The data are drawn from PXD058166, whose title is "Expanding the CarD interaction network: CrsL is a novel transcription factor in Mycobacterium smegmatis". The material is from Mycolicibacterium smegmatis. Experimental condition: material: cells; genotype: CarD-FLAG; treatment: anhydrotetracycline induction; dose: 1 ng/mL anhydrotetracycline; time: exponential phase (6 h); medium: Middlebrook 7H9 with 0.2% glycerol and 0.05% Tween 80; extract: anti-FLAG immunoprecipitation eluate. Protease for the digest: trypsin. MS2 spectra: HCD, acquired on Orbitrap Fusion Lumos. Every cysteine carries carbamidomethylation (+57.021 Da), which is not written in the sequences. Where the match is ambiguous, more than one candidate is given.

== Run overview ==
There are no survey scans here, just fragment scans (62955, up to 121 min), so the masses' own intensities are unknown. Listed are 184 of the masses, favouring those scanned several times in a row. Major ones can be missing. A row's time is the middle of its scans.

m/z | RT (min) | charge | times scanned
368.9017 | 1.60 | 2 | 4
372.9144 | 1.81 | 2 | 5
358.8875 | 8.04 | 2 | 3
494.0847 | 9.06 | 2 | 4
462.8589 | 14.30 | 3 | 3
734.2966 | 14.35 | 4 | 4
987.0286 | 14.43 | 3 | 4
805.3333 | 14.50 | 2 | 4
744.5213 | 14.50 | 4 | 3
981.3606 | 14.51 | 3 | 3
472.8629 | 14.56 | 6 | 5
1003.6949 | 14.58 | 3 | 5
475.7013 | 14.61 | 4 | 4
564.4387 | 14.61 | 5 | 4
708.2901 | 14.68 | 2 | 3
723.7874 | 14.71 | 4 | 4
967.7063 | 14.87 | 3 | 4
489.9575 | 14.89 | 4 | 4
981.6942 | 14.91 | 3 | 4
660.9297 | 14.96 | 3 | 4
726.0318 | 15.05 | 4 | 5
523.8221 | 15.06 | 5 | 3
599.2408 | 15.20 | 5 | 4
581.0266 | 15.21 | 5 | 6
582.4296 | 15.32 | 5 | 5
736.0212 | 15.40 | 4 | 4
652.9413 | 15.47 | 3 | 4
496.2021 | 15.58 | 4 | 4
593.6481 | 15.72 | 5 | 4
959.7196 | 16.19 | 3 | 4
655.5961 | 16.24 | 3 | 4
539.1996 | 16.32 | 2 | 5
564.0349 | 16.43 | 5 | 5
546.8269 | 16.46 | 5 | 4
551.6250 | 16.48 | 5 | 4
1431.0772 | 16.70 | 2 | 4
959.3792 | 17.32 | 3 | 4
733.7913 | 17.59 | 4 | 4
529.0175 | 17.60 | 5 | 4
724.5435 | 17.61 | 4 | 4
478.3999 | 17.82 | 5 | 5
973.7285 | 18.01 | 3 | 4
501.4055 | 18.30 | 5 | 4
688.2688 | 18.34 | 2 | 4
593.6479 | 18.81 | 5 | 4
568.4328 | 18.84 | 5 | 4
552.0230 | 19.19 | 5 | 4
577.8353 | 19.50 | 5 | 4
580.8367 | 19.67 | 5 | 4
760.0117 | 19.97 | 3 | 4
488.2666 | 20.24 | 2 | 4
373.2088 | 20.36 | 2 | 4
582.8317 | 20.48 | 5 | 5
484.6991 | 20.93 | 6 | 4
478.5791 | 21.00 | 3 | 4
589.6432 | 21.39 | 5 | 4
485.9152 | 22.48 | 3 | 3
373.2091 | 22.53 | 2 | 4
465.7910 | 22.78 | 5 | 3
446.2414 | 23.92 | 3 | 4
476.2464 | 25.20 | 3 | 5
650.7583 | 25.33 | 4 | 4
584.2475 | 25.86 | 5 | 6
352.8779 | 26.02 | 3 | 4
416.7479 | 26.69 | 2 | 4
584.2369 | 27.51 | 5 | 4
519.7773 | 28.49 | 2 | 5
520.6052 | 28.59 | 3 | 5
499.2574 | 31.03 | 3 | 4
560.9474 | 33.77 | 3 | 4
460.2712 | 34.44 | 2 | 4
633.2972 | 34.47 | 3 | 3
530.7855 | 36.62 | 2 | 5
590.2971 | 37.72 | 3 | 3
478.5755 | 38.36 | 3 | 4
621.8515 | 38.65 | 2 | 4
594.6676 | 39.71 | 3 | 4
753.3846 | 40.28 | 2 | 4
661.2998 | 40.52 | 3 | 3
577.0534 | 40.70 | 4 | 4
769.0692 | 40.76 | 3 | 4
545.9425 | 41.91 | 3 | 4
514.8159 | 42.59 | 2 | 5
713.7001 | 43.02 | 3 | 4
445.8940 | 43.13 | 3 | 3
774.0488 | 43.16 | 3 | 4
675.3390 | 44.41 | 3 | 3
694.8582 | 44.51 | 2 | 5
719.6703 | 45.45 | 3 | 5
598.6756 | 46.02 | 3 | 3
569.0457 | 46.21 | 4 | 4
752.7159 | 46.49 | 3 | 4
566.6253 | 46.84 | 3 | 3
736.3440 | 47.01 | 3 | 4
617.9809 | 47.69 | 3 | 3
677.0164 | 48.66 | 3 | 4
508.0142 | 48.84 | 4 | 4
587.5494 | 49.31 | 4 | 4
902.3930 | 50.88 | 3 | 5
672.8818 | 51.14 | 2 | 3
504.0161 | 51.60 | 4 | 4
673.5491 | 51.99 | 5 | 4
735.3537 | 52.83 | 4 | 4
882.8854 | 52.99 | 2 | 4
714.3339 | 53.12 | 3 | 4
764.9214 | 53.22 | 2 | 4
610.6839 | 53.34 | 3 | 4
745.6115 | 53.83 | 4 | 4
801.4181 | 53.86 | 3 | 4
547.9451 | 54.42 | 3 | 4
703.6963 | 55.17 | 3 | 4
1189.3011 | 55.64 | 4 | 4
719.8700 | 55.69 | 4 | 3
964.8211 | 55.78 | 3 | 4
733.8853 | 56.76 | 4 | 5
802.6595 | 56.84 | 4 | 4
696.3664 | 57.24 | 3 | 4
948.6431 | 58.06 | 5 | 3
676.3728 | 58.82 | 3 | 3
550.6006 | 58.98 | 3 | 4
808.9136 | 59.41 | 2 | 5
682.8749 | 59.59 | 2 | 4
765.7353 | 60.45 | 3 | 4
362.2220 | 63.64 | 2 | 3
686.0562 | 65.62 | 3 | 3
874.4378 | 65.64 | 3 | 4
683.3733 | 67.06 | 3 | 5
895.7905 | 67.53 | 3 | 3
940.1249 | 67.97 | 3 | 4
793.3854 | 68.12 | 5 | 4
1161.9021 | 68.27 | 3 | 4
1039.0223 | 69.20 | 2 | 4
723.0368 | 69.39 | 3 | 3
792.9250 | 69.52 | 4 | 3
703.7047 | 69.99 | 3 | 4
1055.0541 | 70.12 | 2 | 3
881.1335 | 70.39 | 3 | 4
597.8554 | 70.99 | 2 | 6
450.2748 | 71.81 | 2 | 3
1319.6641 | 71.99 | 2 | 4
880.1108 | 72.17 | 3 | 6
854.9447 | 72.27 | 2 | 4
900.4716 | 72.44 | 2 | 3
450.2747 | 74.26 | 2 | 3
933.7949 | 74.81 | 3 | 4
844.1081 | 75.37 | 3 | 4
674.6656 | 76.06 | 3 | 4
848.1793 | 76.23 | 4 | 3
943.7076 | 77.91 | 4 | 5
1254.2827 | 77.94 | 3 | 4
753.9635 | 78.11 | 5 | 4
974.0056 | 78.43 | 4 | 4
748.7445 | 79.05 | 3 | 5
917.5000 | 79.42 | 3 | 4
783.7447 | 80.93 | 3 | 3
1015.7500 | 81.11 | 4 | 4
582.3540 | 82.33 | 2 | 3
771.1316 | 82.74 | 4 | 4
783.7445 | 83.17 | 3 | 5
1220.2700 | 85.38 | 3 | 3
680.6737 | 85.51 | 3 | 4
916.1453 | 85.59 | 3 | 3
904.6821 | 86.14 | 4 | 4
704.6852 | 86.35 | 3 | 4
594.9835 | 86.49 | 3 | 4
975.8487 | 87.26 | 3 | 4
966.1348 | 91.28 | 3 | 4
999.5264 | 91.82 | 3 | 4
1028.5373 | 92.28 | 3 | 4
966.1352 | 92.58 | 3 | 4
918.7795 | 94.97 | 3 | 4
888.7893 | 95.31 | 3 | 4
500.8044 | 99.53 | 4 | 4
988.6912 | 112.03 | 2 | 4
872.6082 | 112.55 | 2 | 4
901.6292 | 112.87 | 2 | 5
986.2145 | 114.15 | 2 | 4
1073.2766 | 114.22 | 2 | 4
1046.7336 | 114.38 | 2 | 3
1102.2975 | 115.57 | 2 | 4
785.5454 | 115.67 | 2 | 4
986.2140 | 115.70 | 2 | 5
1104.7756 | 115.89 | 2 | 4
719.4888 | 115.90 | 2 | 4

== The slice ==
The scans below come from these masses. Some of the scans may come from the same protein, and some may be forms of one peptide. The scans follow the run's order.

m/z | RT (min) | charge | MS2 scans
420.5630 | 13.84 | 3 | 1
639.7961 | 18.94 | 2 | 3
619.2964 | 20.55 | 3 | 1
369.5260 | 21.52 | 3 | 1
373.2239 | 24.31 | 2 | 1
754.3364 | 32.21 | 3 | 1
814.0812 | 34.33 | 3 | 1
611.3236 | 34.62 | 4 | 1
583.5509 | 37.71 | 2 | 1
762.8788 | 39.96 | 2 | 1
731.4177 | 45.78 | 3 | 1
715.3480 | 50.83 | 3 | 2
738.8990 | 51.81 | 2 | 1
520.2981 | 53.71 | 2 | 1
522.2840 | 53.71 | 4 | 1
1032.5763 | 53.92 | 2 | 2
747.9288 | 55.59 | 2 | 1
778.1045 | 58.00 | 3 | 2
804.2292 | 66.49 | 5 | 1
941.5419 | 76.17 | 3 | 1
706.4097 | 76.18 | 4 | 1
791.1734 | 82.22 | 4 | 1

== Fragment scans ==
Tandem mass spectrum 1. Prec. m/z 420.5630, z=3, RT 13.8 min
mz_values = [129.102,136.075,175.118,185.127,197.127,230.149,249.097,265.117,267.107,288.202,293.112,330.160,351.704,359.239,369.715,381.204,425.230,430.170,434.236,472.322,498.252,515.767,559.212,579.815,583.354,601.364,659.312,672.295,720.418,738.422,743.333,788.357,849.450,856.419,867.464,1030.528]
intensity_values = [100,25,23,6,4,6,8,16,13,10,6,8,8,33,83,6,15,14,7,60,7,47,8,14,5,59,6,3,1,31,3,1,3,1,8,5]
Fragment ions: 175.118 = y1 | 288.202 = y2 | 359.239 = y3 | 472.322 = y4 | 601.364 = y5 | 738.422 = y6 | 369.715 = y6++ | 867.464 = y7 | 434.236 = y7++ | 1030.528 = y8 | 515.767 = y8++ | 579.815 = y9++ | 230.149 = b2 | 659.312 = b5 | 330.160 = b5++ | 788.357 = b6 | 583.354 = y5-H2O | 720.418 = y6-H2O | 849.450 = y7-H2O | 425.230 = y7-H2O++ | 185.127 = internal LA | 249.097 = internal EH-H2O | 265.117 = internal YE-CO | 267.107 = internal EH | 293.112 = internal YE | 430.170 = internal YEH | 559.212 = internal YEHE | 136.075 = immonium Y
Plausible peptides:
1. TKYEHELALR	secure

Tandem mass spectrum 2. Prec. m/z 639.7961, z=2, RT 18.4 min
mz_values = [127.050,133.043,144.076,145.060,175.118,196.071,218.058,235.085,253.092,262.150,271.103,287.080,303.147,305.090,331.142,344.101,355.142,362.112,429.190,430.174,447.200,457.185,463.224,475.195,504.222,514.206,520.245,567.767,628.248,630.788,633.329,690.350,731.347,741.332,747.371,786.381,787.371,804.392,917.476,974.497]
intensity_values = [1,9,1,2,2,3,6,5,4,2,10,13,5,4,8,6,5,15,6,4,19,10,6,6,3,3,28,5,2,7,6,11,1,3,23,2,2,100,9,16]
Fragment ions: 175.118 = y1 | 262.150 = y2 | 463.224 = y5 | 520.245 = y6 | 633.329 = y7 | 690.350 = y8 | 747.371 = y9 | 804.392 = y10 | 917.476 = y11 | 974.497 = y12 | 567.767 = y13++ | 145.060 = b2 | 305.090 = b3 | 362.112 = b4 | 475.195 = b5 | 786.381 = y10-H2O | 787.371 = y10-NH3 | 127.050 = b2-H2O | 287.080 = b3-H2O | 344.101 = b4-H2O | 457.185 = b5-H2O | 514.206 = b6-H2O | 628.248 = b8-H2O | 741.332 = b9-H2O | 447.200 = a5 | 630.788 = parent-H2O++ | 218.058 = internal CG | 331.142 = internal CGI | 133.043 = immonium C(cam)
Plausible peptides:
1. GSCGIGGGIGGGSSR	secure

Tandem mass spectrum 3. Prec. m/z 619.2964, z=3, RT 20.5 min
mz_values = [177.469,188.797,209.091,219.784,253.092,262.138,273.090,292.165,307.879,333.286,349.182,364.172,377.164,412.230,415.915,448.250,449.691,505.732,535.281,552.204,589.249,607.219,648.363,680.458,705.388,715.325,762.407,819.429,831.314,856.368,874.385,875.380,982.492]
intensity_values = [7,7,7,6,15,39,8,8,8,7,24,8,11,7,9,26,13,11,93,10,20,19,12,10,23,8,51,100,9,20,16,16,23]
Fragment ions: 349.182 = y3 | 448.250 = y4 | 535.281 = y5 | 648.363 = y6 | 705.388 = y7 | 762.407 = y8 | 819.429 = y9 | 982.492 = y10 | 589.249 = b6 | 874.385 = b9 | 856.368 = b9-H2O | 412.230 = internal RAPS
Plausible peptides:
1. GGSCRAPSTYGGGLSVSSR	secure

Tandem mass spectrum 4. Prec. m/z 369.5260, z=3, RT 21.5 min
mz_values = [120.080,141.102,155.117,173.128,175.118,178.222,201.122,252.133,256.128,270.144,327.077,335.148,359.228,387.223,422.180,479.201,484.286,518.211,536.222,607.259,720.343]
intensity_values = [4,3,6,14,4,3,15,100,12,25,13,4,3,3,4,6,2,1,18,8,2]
Fragment ions: 175.118 = y1 | 335.148 = y2 | 422.180 = y3 | 479.201 = y4 | 536.222 = y5 | 607.259 = y6 | 720.343 = y7 | 201.122 = b2 | 387.223 = b4 | 518.211 = y5-H2O | 270.144 = b3-H2O | 173.128 = a2 | 359.228 = a4
Plausible peptides:
1. ISSVLAGGSCR	secure

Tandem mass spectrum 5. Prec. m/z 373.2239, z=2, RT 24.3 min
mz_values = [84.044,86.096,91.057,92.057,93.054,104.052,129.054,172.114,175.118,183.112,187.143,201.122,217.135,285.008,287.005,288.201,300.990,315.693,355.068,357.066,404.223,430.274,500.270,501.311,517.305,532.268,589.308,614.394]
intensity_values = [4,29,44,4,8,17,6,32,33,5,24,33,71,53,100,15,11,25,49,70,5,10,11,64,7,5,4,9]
Fragment ions: 175.118 = y1 | 288.201 = y2 | 430.274 = y4 | 501.311 = y5 | 614.394 = y6 | 217.135 = a2 | 86.096 = immonium L/I | 104.052 = immonium M
Plausible peptides:
1. MIAAALR	probable

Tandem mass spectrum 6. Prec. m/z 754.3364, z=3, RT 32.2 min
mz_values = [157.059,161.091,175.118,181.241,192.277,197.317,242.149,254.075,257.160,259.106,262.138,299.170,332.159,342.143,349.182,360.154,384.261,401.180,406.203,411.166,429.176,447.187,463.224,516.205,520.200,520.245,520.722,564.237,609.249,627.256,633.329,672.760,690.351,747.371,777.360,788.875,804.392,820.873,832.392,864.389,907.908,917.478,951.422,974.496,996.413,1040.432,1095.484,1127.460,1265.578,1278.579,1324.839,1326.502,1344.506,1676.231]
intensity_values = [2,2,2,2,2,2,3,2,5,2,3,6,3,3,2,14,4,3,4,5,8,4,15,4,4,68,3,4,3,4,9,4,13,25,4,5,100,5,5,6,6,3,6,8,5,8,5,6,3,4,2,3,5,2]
Compared with scan 2, the neutral mass is about 982.41 Da heavier. Recurring here: scan 2's y5, y6, y7, y8, y9, y10, y11 and y12. Moved by the same mass: scan 2's b2 to 1127.460 (b11 here), b4 to 1344.506 (b13 here).
Fragment ions: 175.118 = y1 | 349.182 = y3 | 406.203 = y4 | 463.224 = y5 | 520.245 = y6 | 633.329 = y7 | 690.351 = y8 | 747.371 = y9 | 804.392 = y10 | 917.478 = y11 | 974.496 = y12 | 1278.579 = y15 | 777.360 = y17++ | 820.873 = y18++ | 864.389 = y19++ | 907.908 = y20++ | 951.422 = y21++ | 259.106 = b2 | 360.154 = b3 | 447.187 = b4 | 1040.432 = b10 | 520.722 = b10++ | 1127.460 = b11 | 564.237 = b11++ | 1344.506 = b13 | 672.760 = b13++ | 788.875 = y18-CH4SO++ | 832.392 = y19-CH4SO++ | 342.143 = b3-H2O | 429.176 = b4-H2O | 516.205 = b5-H2O | 1326.502 = b13-H2O | 332.159 = a3
Plausible peptides:
1. [-17.0265]-QFTSSSSM[+15.9949]KGSCGIGGGIGGGSSR	secure

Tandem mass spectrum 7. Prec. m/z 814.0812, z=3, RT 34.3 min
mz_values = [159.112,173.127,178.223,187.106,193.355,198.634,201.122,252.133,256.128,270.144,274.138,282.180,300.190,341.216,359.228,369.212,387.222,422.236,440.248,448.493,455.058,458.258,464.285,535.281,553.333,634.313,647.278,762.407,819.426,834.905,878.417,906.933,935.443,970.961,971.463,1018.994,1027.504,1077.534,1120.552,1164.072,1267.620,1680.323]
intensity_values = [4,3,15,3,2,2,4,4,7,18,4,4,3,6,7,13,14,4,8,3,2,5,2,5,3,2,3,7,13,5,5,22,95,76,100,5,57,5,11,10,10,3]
Against scan 3, the neutral mass is about 584.35 Da heavier. Recurring here: that scan's y5, y8 and y9.
Fragment ions: 535.281 = y5 | 762.407 = y8 | 819.426 = y9 | 1267.620 = y13 | 634.313 = y13++ | 834.905 = y16++ | 878.417 = y17++ | 906.933 = y18++ | 935.443 = y19++ | 970.961 = y20++ | 1027.504 = y21++ | 1120.552 = y23++ | 1164.072 = y24++ | 201.122 = b2 | 387.222 = b4 | 1018.994 = y21-NH3++ | 270.144 = b3-H2O | 369.212 = b4-H2O | 553.333 = b6-H2O | 173.127 = a2 | 359.228 = a4 | 159.112 = internal SV-CO | 187.106 = internal SV | 256.128 = internal APS | 274.138 = internal SSV | 282.180 = internal SVL-H2O | 300.190 = internal SVL | 341.216 = internal VLAG | 971.463 = y20++ iso1
Plausible peptides:
1. ISSVLAGGSCR[+14.0157]APSTYGGGLSVSSR	probable

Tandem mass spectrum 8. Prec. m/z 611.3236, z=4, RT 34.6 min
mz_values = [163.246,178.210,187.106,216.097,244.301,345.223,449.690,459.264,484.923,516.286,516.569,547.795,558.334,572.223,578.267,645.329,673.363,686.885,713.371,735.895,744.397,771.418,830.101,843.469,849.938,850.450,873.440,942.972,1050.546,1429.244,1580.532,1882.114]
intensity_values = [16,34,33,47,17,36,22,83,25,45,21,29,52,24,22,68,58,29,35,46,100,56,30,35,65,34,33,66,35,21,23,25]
Fragment ions: 345.223 = y3 | 459.264 = y4 | 558.334 = y5 | 673.363 = y6 | 744.397 = y7 | 873.440 = y8 | 771.418 = y14++ | 735.895 = b12++ | 849.938 = b14++ | 942.972 = b16++
Plausible peptides:
1. TKYEHELALRQTVEADVNGLR	probable

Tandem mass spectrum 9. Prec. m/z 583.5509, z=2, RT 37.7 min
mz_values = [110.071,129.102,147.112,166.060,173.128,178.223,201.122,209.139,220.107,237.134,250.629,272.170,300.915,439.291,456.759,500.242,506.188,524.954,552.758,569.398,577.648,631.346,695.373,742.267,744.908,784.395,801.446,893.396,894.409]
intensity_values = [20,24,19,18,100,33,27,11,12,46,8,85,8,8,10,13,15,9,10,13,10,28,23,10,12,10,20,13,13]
Fragment ions: no assignments
Plausible peptides: no reliable match

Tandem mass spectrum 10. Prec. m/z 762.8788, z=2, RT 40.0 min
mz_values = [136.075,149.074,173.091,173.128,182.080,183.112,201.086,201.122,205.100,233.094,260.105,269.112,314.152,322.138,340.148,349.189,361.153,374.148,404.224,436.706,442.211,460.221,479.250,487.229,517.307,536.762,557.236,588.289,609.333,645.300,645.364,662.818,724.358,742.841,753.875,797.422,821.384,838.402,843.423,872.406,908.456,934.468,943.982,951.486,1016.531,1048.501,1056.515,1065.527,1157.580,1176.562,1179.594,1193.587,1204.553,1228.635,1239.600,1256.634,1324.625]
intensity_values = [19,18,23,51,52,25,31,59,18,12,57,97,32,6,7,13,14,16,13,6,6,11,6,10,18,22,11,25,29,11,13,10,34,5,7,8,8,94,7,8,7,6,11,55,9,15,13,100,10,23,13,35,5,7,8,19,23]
Fragment ions: 182.080 = y1 | 269.112 = y2 | 340.148 = y3 | 609.333 = y5 | 724.358 = y6 | 838.402 = y7 | 951.486 = y8 | 1065.527 = y9 | 1193.587 = y10 | 1324.625 = y11 | 662.818 = y11++ | 201.122 = b2 | 460.221 = b4 | 536.762 = b9++ | 1256.634 = b11 | 322.138 = y3-H2O | 1048.501 = y9-NH3 | 1176.562 = y10-NH3 | 588.289 = y10-H2O++ | 183.112 = b2-H2O | 314.152 = b3-H2O | 442.211 = b4-H2O | 557.236 = b5-NH3 | 1239.600 = b11-NH3 | 173.128 = a2 | 1228.635 = a11 | 753.875 = parent-H2O++ | 205.100 = internal TM-CO | 233.094 = internal TM | 260.105 = internal MQ | 361.153 = internal TMQ | 374.148 = internal MQN | 487.229 = internal MQNL | 136.075 = immonium Y
Plausible peptides:
1. VTMQNLNDRLASY	secure

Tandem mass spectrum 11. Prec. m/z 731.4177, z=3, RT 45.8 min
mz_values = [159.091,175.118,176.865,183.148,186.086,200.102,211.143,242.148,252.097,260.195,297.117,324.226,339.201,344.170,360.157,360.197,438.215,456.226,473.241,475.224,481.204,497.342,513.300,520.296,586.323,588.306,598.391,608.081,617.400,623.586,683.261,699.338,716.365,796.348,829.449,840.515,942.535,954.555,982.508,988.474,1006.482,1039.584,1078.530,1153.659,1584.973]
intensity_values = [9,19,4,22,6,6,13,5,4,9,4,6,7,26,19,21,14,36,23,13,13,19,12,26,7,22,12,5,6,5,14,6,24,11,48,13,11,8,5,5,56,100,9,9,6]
Fragment ions: 175.118 = y1 | 360.197 = y3 | 475.224 = y4 | 588.306 = y5 | 716.365 = y6 | 829.449 = y7 | 942.535 = y8 | 1039.584 = y9 | 520.296 = y9++ | 497.342 = b5 | 598.391 = b6 | 840.515 = b8 | 954.555 = b9 | 513.300 = b10++ | 1153.659 = b11 | 699.338 = y6-NH3 | 183.148 = internal PI-CO | 186.086 = internal NA | 200.102 = internal AQ | 211.143 = internal PI | 242.148 = internal LQ | 324.226 = internal PIL | 339.201 = internal QPI
Plausible peptides:
1. KIIAATIENAQPILQIDNAR	secure

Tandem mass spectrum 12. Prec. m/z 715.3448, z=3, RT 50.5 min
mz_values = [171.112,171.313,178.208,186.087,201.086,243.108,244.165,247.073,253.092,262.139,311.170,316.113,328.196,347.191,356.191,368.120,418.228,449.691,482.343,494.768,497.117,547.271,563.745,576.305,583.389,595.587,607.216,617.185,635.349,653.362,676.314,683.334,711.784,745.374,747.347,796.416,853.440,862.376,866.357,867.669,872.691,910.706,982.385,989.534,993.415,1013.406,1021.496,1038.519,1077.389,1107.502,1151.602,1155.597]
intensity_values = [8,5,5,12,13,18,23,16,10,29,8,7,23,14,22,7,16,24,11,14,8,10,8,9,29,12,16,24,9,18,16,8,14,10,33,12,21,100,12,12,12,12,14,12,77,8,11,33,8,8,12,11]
Fragment ions: 347.191 = y3 | 418.228 = y4 | 547.271 = y5 | 676.314 = y6 | 747.347 = y7 | 862.376 = y8 | 993.415 = y9 | 171.112 = b2 | 356.191 = b5 | 653.362 = b8 | 853.440 = b10 | 1038.519 = b12 | 1151.602 = b13 | 635.349 = b8-H2O | 1021.496 = b12-NH3 | 328.196 = a5 | 186.087 = internal AN | 201.086 = internal AE | 243.108 = internal GGGA | 247.073 = internal MD | 316.113 = internal DAE
Plausible peptides:
1. LGGGAPSLAEANLMDAEEAAEK	secure

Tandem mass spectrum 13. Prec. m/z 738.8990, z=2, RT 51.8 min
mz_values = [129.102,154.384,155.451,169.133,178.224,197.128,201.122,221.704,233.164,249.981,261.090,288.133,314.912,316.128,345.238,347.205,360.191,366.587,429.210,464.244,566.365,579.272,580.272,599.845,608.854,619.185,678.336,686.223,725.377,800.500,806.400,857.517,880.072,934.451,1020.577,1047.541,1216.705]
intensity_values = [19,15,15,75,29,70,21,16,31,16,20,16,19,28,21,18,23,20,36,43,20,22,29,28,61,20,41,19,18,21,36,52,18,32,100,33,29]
Fragment ions: 800.500 = y7 | 857.517 = y8 | 1020.577 = y9 | 1216.705 = y11 | 608.854 = y11++ | 261.090 = b2 | 599.845 = y11-H2O++ | 360.191 = internal PVY
Plausible peptides:
1. MEPVYGTVIQLAR	probable
Likely co-fragmented peptide: WELLQQVDTSTR (2+, m/z 738.38): 316.128 = b2 | 429.210 = b3 | 464.244 = y4 | 579.272 = y5 | 678.336 = y6 | 806.400 = y7 | 934.451 = y8 | 1047.541 = y9

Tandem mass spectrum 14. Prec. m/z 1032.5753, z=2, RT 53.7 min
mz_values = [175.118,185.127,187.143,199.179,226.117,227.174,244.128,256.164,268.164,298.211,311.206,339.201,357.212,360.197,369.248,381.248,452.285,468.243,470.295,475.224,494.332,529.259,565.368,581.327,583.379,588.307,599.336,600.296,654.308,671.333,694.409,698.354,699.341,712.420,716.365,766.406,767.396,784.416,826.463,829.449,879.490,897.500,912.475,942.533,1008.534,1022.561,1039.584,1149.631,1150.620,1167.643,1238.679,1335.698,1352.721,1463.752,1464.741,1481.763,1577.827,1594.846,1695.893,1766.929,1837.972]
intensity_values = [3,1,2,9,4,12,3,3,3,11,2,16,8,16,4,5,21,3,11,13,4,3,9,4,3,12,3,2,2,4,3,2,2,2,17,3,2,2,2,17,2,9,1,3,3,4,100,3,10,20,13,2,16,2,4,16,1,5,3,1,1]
Relative to scan 11, the neutral mass is about 128.10 Da lighter. The peaks in common include scan 11's y1, y3, y4, y5, y6, y7, y8 and y9. Shifted by that mass: scan 11's b5 to 369.248 (b4 here), b6 to 470.295 (b5 here), b8 to 712.420 (b7 here), b9 to 826.463 (b8 here).
Fragment ions: 175.118 = y1 | 360.197 = y3 | 475.224 = y4 | 588.307 = y5 | 716.365 = y6 | 829.449 = y7 | 942.533 = y8 | 1039.584 = y9 | 1167.643 = y10 | 1238.679 = y11 | 1352.721 = y12 | 1481.763 = y13 | 1594.846 = y14 | 1695.893 = y15 | 1766.929 = y16 | 1837.972 = y17 | 227.174 = b2 | 298.211 = b3 | 369.248 = b4 | 470.295 = b5 | 583.379 = b6 | 712.420 = b7 | 826.463 = b8 | 897.500 = b9 | 698.354 = y6-H2O | 699.341 = y6-NH3 | 1022.561 = y9-NH3 | 1149.631 = y10-H2O | 1150.620 = y10-NH3 | 1335.698 = y12-NH3 | 1463.752 = y13-H2O | 1464.741 = y13-NH3 | 1577.827 = y14-NH3 | 452.285 = b5-H2O | 565.368 = b6-H2O | 694.409 = b7-H2O | 879.490 = b9-H2O | 1008.534 = b10-NH3 | 199.179 = a2 | 185.127 = internal IA | 226.117 = internal QP | 244.128 = internal AAT | 256.164 = internal IAA | 339.201 = internal QPI | 357.212 = internal IAAT
Plausible peptides:
1. IIAATIENAQPILQIDNAR	secure

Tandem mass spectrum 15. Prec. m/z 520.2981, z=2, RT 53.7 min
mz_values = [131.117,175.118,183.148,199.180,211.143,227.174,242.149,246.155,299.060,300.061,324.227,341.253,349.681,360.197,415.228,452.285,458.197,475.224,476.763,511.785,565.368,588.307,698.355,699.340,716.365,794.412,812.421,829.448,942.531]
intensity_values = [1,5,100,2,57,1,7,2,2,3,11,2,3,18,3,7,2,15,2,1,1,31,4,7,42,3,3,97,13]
Relative to scan 14, this peptide measures about 1024.55 Da lighter. Shared peaks include that scan's y1, y3, y4, y5, y6, y7 and y8.
Fragment ions: 175.118 = y1 | 246.155 = y2 | 360.197 = y3 | 475.224 = y4 | 588.307 = y5 | 716.365 = y6 | 829.448 = y7 | 415.228 = y7++ | 942.531 = y8 | 211.143 = b2 | 324.227 = b3 | 452.285 = b4 | 565.368 = b5 | 458.197 = y4-NH3 | 698.355 = y6-H2O | 699.340 = y6-NH3 | 349.681 = y6-H2O++ | 812.421 = y7-NH3 | 183.148 = a2 | 511.785 = parent-NH3++ | 199.180 = internal IL-CO | 227.174 = internal IL | 242.149 = internal LQ
Plausible peptides:
1. PILQIDNAR	secure

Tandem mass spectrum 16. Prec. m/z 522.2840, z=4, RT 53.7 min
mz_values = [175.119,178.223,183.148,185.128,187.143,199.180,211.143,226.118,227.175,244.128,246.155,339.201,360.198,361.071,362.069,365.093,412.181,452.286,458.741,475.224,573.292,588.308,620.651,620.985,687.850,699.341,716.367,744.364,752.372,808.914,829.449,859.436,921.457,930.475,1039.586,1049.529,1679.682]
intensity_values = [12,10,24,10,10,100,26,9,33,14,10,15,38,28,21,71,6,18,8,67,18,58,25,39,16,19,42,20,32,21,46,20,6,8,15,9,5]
Against scan 14, the neutral mass is about 21.97 Da heavier. Recurring here: that scan's b2, y1, y3, y4, y5, y6, y7 and y9.
Fragment ions: 175.119 = y1 | 246.155 = y2 | 360.198 = y3 | 475.224 = y4 | 588.308 = y5 | 716.367 = y6 | 829.449 = y7 | 1039.586 = y9 | 752.372 = y13++ | 808.914 = y14++ | 859.436 = y15++ | 930.475 = y17++ | 227.175 = b2 | 699.341 = y6-NH3 | 452.286 = b5-H2O | 199.180 = a2 | 183.148 = internal PI-CO | 185.128 = internal IA | 211.143 = internal PI | 226.118 = internal QP | 244.128 = internal AAT | 339.201 = internal QPI
Plausible peptides:
1. IIAATIENAQPILQIDNAR + a sodium ion in place of a proton (+21.982 Da) (site open)	probable

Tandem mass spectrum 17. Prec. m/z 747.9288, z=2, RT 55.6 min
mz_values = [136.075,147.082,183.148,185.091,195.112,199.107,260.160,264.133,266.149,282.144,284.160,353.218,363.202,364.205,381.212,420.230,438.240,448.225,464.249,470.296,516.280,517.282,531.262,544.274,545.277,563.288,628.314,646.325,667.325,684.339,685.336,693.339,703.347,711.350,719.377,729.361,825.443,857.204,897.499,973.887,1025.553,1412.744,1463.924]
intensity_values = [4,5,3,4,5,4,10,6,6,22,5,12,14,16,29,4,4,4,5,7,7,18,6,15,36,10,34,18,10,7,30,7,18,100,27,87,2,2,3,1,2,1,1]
Compared with scan 14, this peptide measures about 569.29 Da lighter. Recurring here: scan 14's b5 and b9. Shifted by that mass: scan 14's y7 to 260.160 (y2 here).
Fragment ions: 260.160 = y2 | 470.296 = b5 | 897.499 = b9 | 1025.553 = b10
Plausible peptides:
1. IIAATIENAQPILQ	uncertain

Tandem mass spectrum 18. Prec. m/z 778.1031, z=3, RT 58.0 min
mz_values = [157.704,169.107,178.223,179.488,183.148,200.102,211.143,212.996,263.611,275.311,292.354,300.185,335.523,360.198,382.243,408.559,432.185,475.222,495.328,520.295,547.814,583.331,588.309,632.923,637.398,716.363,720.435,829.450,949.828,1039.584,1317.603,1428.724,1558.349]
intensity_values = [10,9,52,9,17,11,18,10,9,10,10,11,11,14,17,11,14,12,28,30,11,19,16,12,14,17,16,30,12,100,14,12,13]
Relative to scan 11, the neutral mass is about 140.06 Da heavier. Recurring here: scan 11's y3, y4, y5, y6, y7, y9 and y9++. Shifted by that mass, divided by the ion's charge: scan 11's b5 to 637.398 (b6 here), b10++ to 583.331 (b11++ here).
Fragment ions: 360.198 = y3 | 475.222 = y4 | 588.309 = y5 | 716.363 = y6 | 829.450 = y7 | 1039.584 = y9 | 520.295 = y9++ | 382.243 = b3 | 495.328 = b4 | 637.398 = b6 | 547.814 = b10++ | 583.331 = b11++ | 720.435 = b7-H2O | 183.148 = internal PI-CO | 200.102 = internal AQ | 211.143 = internal PI
Plausible peptides:
1. [+26.0157]-NKIIAATIENAQPILQIDNAR	probable

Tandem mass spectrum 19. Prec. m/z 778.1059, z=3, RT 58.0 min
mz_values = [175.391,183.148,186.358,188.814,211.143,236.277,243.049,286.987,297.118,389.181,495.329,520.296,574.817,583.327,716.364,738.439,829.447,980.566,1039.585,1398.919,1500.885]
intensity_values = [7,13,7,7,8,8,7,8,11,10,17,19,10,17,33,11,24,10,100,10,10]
Fragment ions: 716.364 = y6 | 829.447 = y7 | 1039.585 = y9 | 520.296 = y9++ | 495.329 = b4 | 738.439 = b7 | 980.566 = b9 | 583.327 = b11++ | 574.817 = b11-NH3++ | 183.148 = internal PI-CO | 211.143 = internal PI
Plausible peptides:
1. [+26.0157]-NKIIAATIENAQPILQIDNAR	outside chance

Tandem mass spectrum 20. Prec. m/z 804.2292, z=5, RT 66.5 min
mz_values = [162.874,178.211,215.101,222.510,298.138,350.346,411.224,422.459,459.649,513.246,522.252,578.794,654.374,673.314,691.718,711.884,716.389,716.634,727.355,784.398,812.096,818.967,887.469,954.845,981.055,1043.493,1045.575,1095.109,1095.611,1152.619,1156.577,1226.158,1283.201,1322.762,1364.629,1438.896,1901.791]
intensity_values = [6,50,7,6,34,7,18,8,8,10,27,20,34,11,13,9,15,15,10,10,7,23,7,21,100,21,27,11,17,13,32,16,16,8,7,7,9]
Fragment ions: 818.967 = y15++ | 981.055 = y18++ | 654.374 = y18+++ | 1045.575 = y19++ | 1095.109 = y20++ | 1152.619 = y21++ | 1226.158 = y22++ | 1043.493 = b11 | 522.252 = b11++ | 1156.577 = b12 | 578.794 = b12++ | 727.355 = b15++ | 513.246 = b11-H2O++ | 215.101 = internal DV | 298.138 = internal PAE | 411.224 = internal ELPA | 673.314 = internal PAELFD | 1095.611 = y20++ iso1
Plausible peptides:
1. TPAGKTDGSVELPAELFDVEPNIALMHQVVTAQLAAKR	uncertain

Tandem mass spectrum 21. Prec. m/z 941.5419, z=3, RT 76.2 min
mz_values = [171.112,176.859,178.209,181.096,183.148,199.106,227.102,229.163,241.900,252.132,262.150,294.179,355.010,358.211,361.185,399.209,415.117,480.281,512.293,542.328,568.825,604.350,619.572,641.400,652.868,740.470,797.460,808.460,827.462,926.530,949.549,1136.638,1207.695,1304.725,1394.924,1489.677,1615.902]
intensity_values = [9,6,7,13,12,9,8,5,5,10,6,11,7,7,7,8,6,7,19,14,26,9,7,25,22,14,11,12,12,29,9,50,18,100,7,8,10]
Fragment ions: 262.150 = y2 | 399.209 = y3 | 512.293 = y4 | 797.460 = y7 | 1136.638 = y10 | 568.825 = y10++ | 1304.725 = y12 | 652.868 = y12++ | 1615.902 = y15 | 808.460 = y15++ | 641.400 = b6 | 740.470 = b7 | 926.530 = b9 | 1207.695 = b12 | 171.112 = internal AV | 181.096 = internal PT-H2O | 199.106 = internal PT | 227.102 = internal EP | 358.211 = internal PIF | 480.281 = internal PIAPT | 542.328 = internal PIFIA
Plausible peptides:
1. VPIFIAVGEPIAPTLPAPELTALLHSR	probable

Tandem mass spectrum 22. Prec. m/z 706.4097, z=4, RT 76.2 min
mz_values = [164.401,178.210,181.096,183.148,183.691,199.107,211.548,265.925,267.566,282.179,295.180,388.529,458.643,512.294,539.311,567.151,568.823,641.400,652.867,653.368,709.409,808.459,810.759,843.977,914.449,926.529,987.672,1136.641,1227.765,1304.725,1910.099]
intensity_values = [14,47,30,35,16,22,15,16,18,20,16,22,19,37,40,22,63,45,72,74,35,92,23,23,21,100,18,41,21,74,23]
Same neutral mass as scan 21, in a different charge state and at about the same time. The peaks in common include scan 21's b6, b9, y4, y10, y10++, y12, y12++ and y15++.
Fragment ions: 512.294 = y4 | 1136.641 = y10 | 568.823 = y10++ | 1304.725 = y12 | 652.867 = y12++ | 709.409 = y13++ | 808.459 = y15++ | 539.311 = y15+++ | 843.977 = y16++ | 641.400 = b6 | 926.529 = b9 | 181.096 = internal PT-H2O | 199.107 = internal PT | 282.179 = internal PIA | 653.368 = y12++ iso1
Plausible peptides:
1. VPIFIAVGEPIAPTLPAPELTALLHSR	probable

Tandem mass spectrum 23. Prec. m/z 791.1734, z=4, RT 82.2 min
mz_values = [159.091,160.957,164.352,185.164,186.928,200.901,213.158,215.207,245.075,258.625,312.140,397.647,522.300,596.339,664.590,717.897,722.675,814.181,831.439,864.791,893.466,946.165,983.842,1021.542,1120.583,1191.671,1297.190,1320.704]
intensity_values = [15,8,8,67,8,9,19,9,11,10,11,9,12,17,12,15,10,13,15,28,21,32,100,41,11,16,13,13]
Fragment ions: 522.300 = y4 | 893.466 = y7 | 1191.671 = y10 | 596.339 = y10++ | 1320.704 = y11 | 864.791 = y22+++ | 983.842 = y25+++ | 1021.542 = y26+++ | 213.158 = b2 | 185.164 = a2 | 245.075 = internal DE
Plausible peptides:
1. VLDELTLARTDLEMQIEGLKEELAYLR	probable

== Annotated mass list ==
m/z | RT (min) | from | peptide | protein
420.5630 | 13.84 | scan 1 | TKYEHELALR | KRT16 of Homo sapiens (or a close relative), a contaminant
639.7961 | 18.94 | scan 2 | GSCGIGGGIGGGSSR | KRT16 of Homo sapiens (or a close relative), a contaminant
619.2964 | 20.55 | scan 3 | GGSCRAPSTYGGGLSVSSR | KRT16 of Homo sapiens (or a close relative), a contaminant
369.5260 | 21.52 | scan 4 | ISSVLAGGSCR | KRT16 of Homo sapiens (or a close relative), a contaminant
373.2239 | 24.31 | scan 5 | MIAAALR | rplD
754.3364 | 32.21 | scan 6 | [-17.0265]-QFTSSSSM[+15.9949]KGSCGIGGGIGGGSSR | KRT16 of Homo sapiens (or a close relative), a contaminant
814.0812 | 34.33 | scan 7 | ISSVLAGGSCR[+14.0157]APSTYGGGLSVSSR | KRT16 of Homo sapiens (or a close relative), a contaminant
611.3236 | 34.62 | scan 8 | TKYEHELALRQTVEADVNGLR | KRT16 of Homo sapiens (or a close relative), a contaminant
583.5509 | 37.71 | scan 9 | unknown | -
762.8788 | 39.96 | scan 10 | VTMQNLNDRLASY | KRT16 of Homo sapiens (or a close relative), a contaminant
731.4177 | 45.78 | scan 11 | KIIAATIENAQPILQIDNAR | KRT16 of Homo sapiens (or a close relative), a contaminant
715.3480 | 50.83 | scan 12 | LGGGAPSLAEANLMDAEEAAEK | Acyltransferase family protein (A0R634)
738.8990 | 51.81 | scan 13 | MEPVYGTVIQLAR | Acyltransferase family protein (A0R634)
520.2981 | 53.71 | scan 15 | PILQIDNAR | KRT16 of Homo sapiens (or a close relative), a contaminant
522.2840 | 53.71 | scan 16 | IIAATIENAQPILQIDNAR with a sodium ion in place of a proton (+21.982 Da); the site is not settled | KRT16 of Homo sapiens (or a close relative), a contaminant
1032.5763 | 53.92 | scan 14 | IIAATIENAQPILQIDNAR | KRT16 of Homo sapiens (or a close relative), a contaminant
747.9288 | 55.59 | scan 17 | IIAATIENAQPILQ (uncertain) | KRT16 of Homo sapiens (or a close relative), a contaminant, if the peptide is right
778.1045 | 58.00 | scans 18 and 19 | [+26.0157]-NKIIAATIENAQPILQIDNAR | KRT16 of Homo sapiens (or a close relative), a contaminant
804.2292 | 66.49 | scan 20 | TPAGKTDGSVELPAELFDVEPNIALMHQVVTAQLAAKR (uncertain) | rplD, if the peptide is right
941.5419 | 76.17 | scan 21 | VPIFIAVGEPIAPTLPAPELTALLHSR | Acyltransferase family protein (A0R634)
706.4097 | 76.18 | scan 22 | VPIFIAVGEPIAPTLPAPELTALLHSR | Acyltransferase family protein (A0R634)
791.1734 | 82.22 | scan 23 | VLDELTLARTDLEMQIEGLKEELAYLR | KRT16 of Homo sapiens (or a close relative), a contaminant

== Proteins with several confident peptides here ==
- Scans 1, 2, 3, 4, 6, 7, 8, 10, 11, 14, 15, 16, 18 and 23: 13 peptides of Keratin, type I cytoskeletal 16 (KRT16, P08779, Homo sapiens), a common contaminant. These scans cover residues 7-55, 119-131, 176-196, 204-224 and 226-252 of its 473 residues. Scans 17 and 19 may belong here too.
- Scans 12, 13, 21 and 22: 3 peptides of Acyltransferase family protein (MSMEG_6409, A0R634). These scans cover residues 1-13, 170-196 and 222-243 of its 263 residues.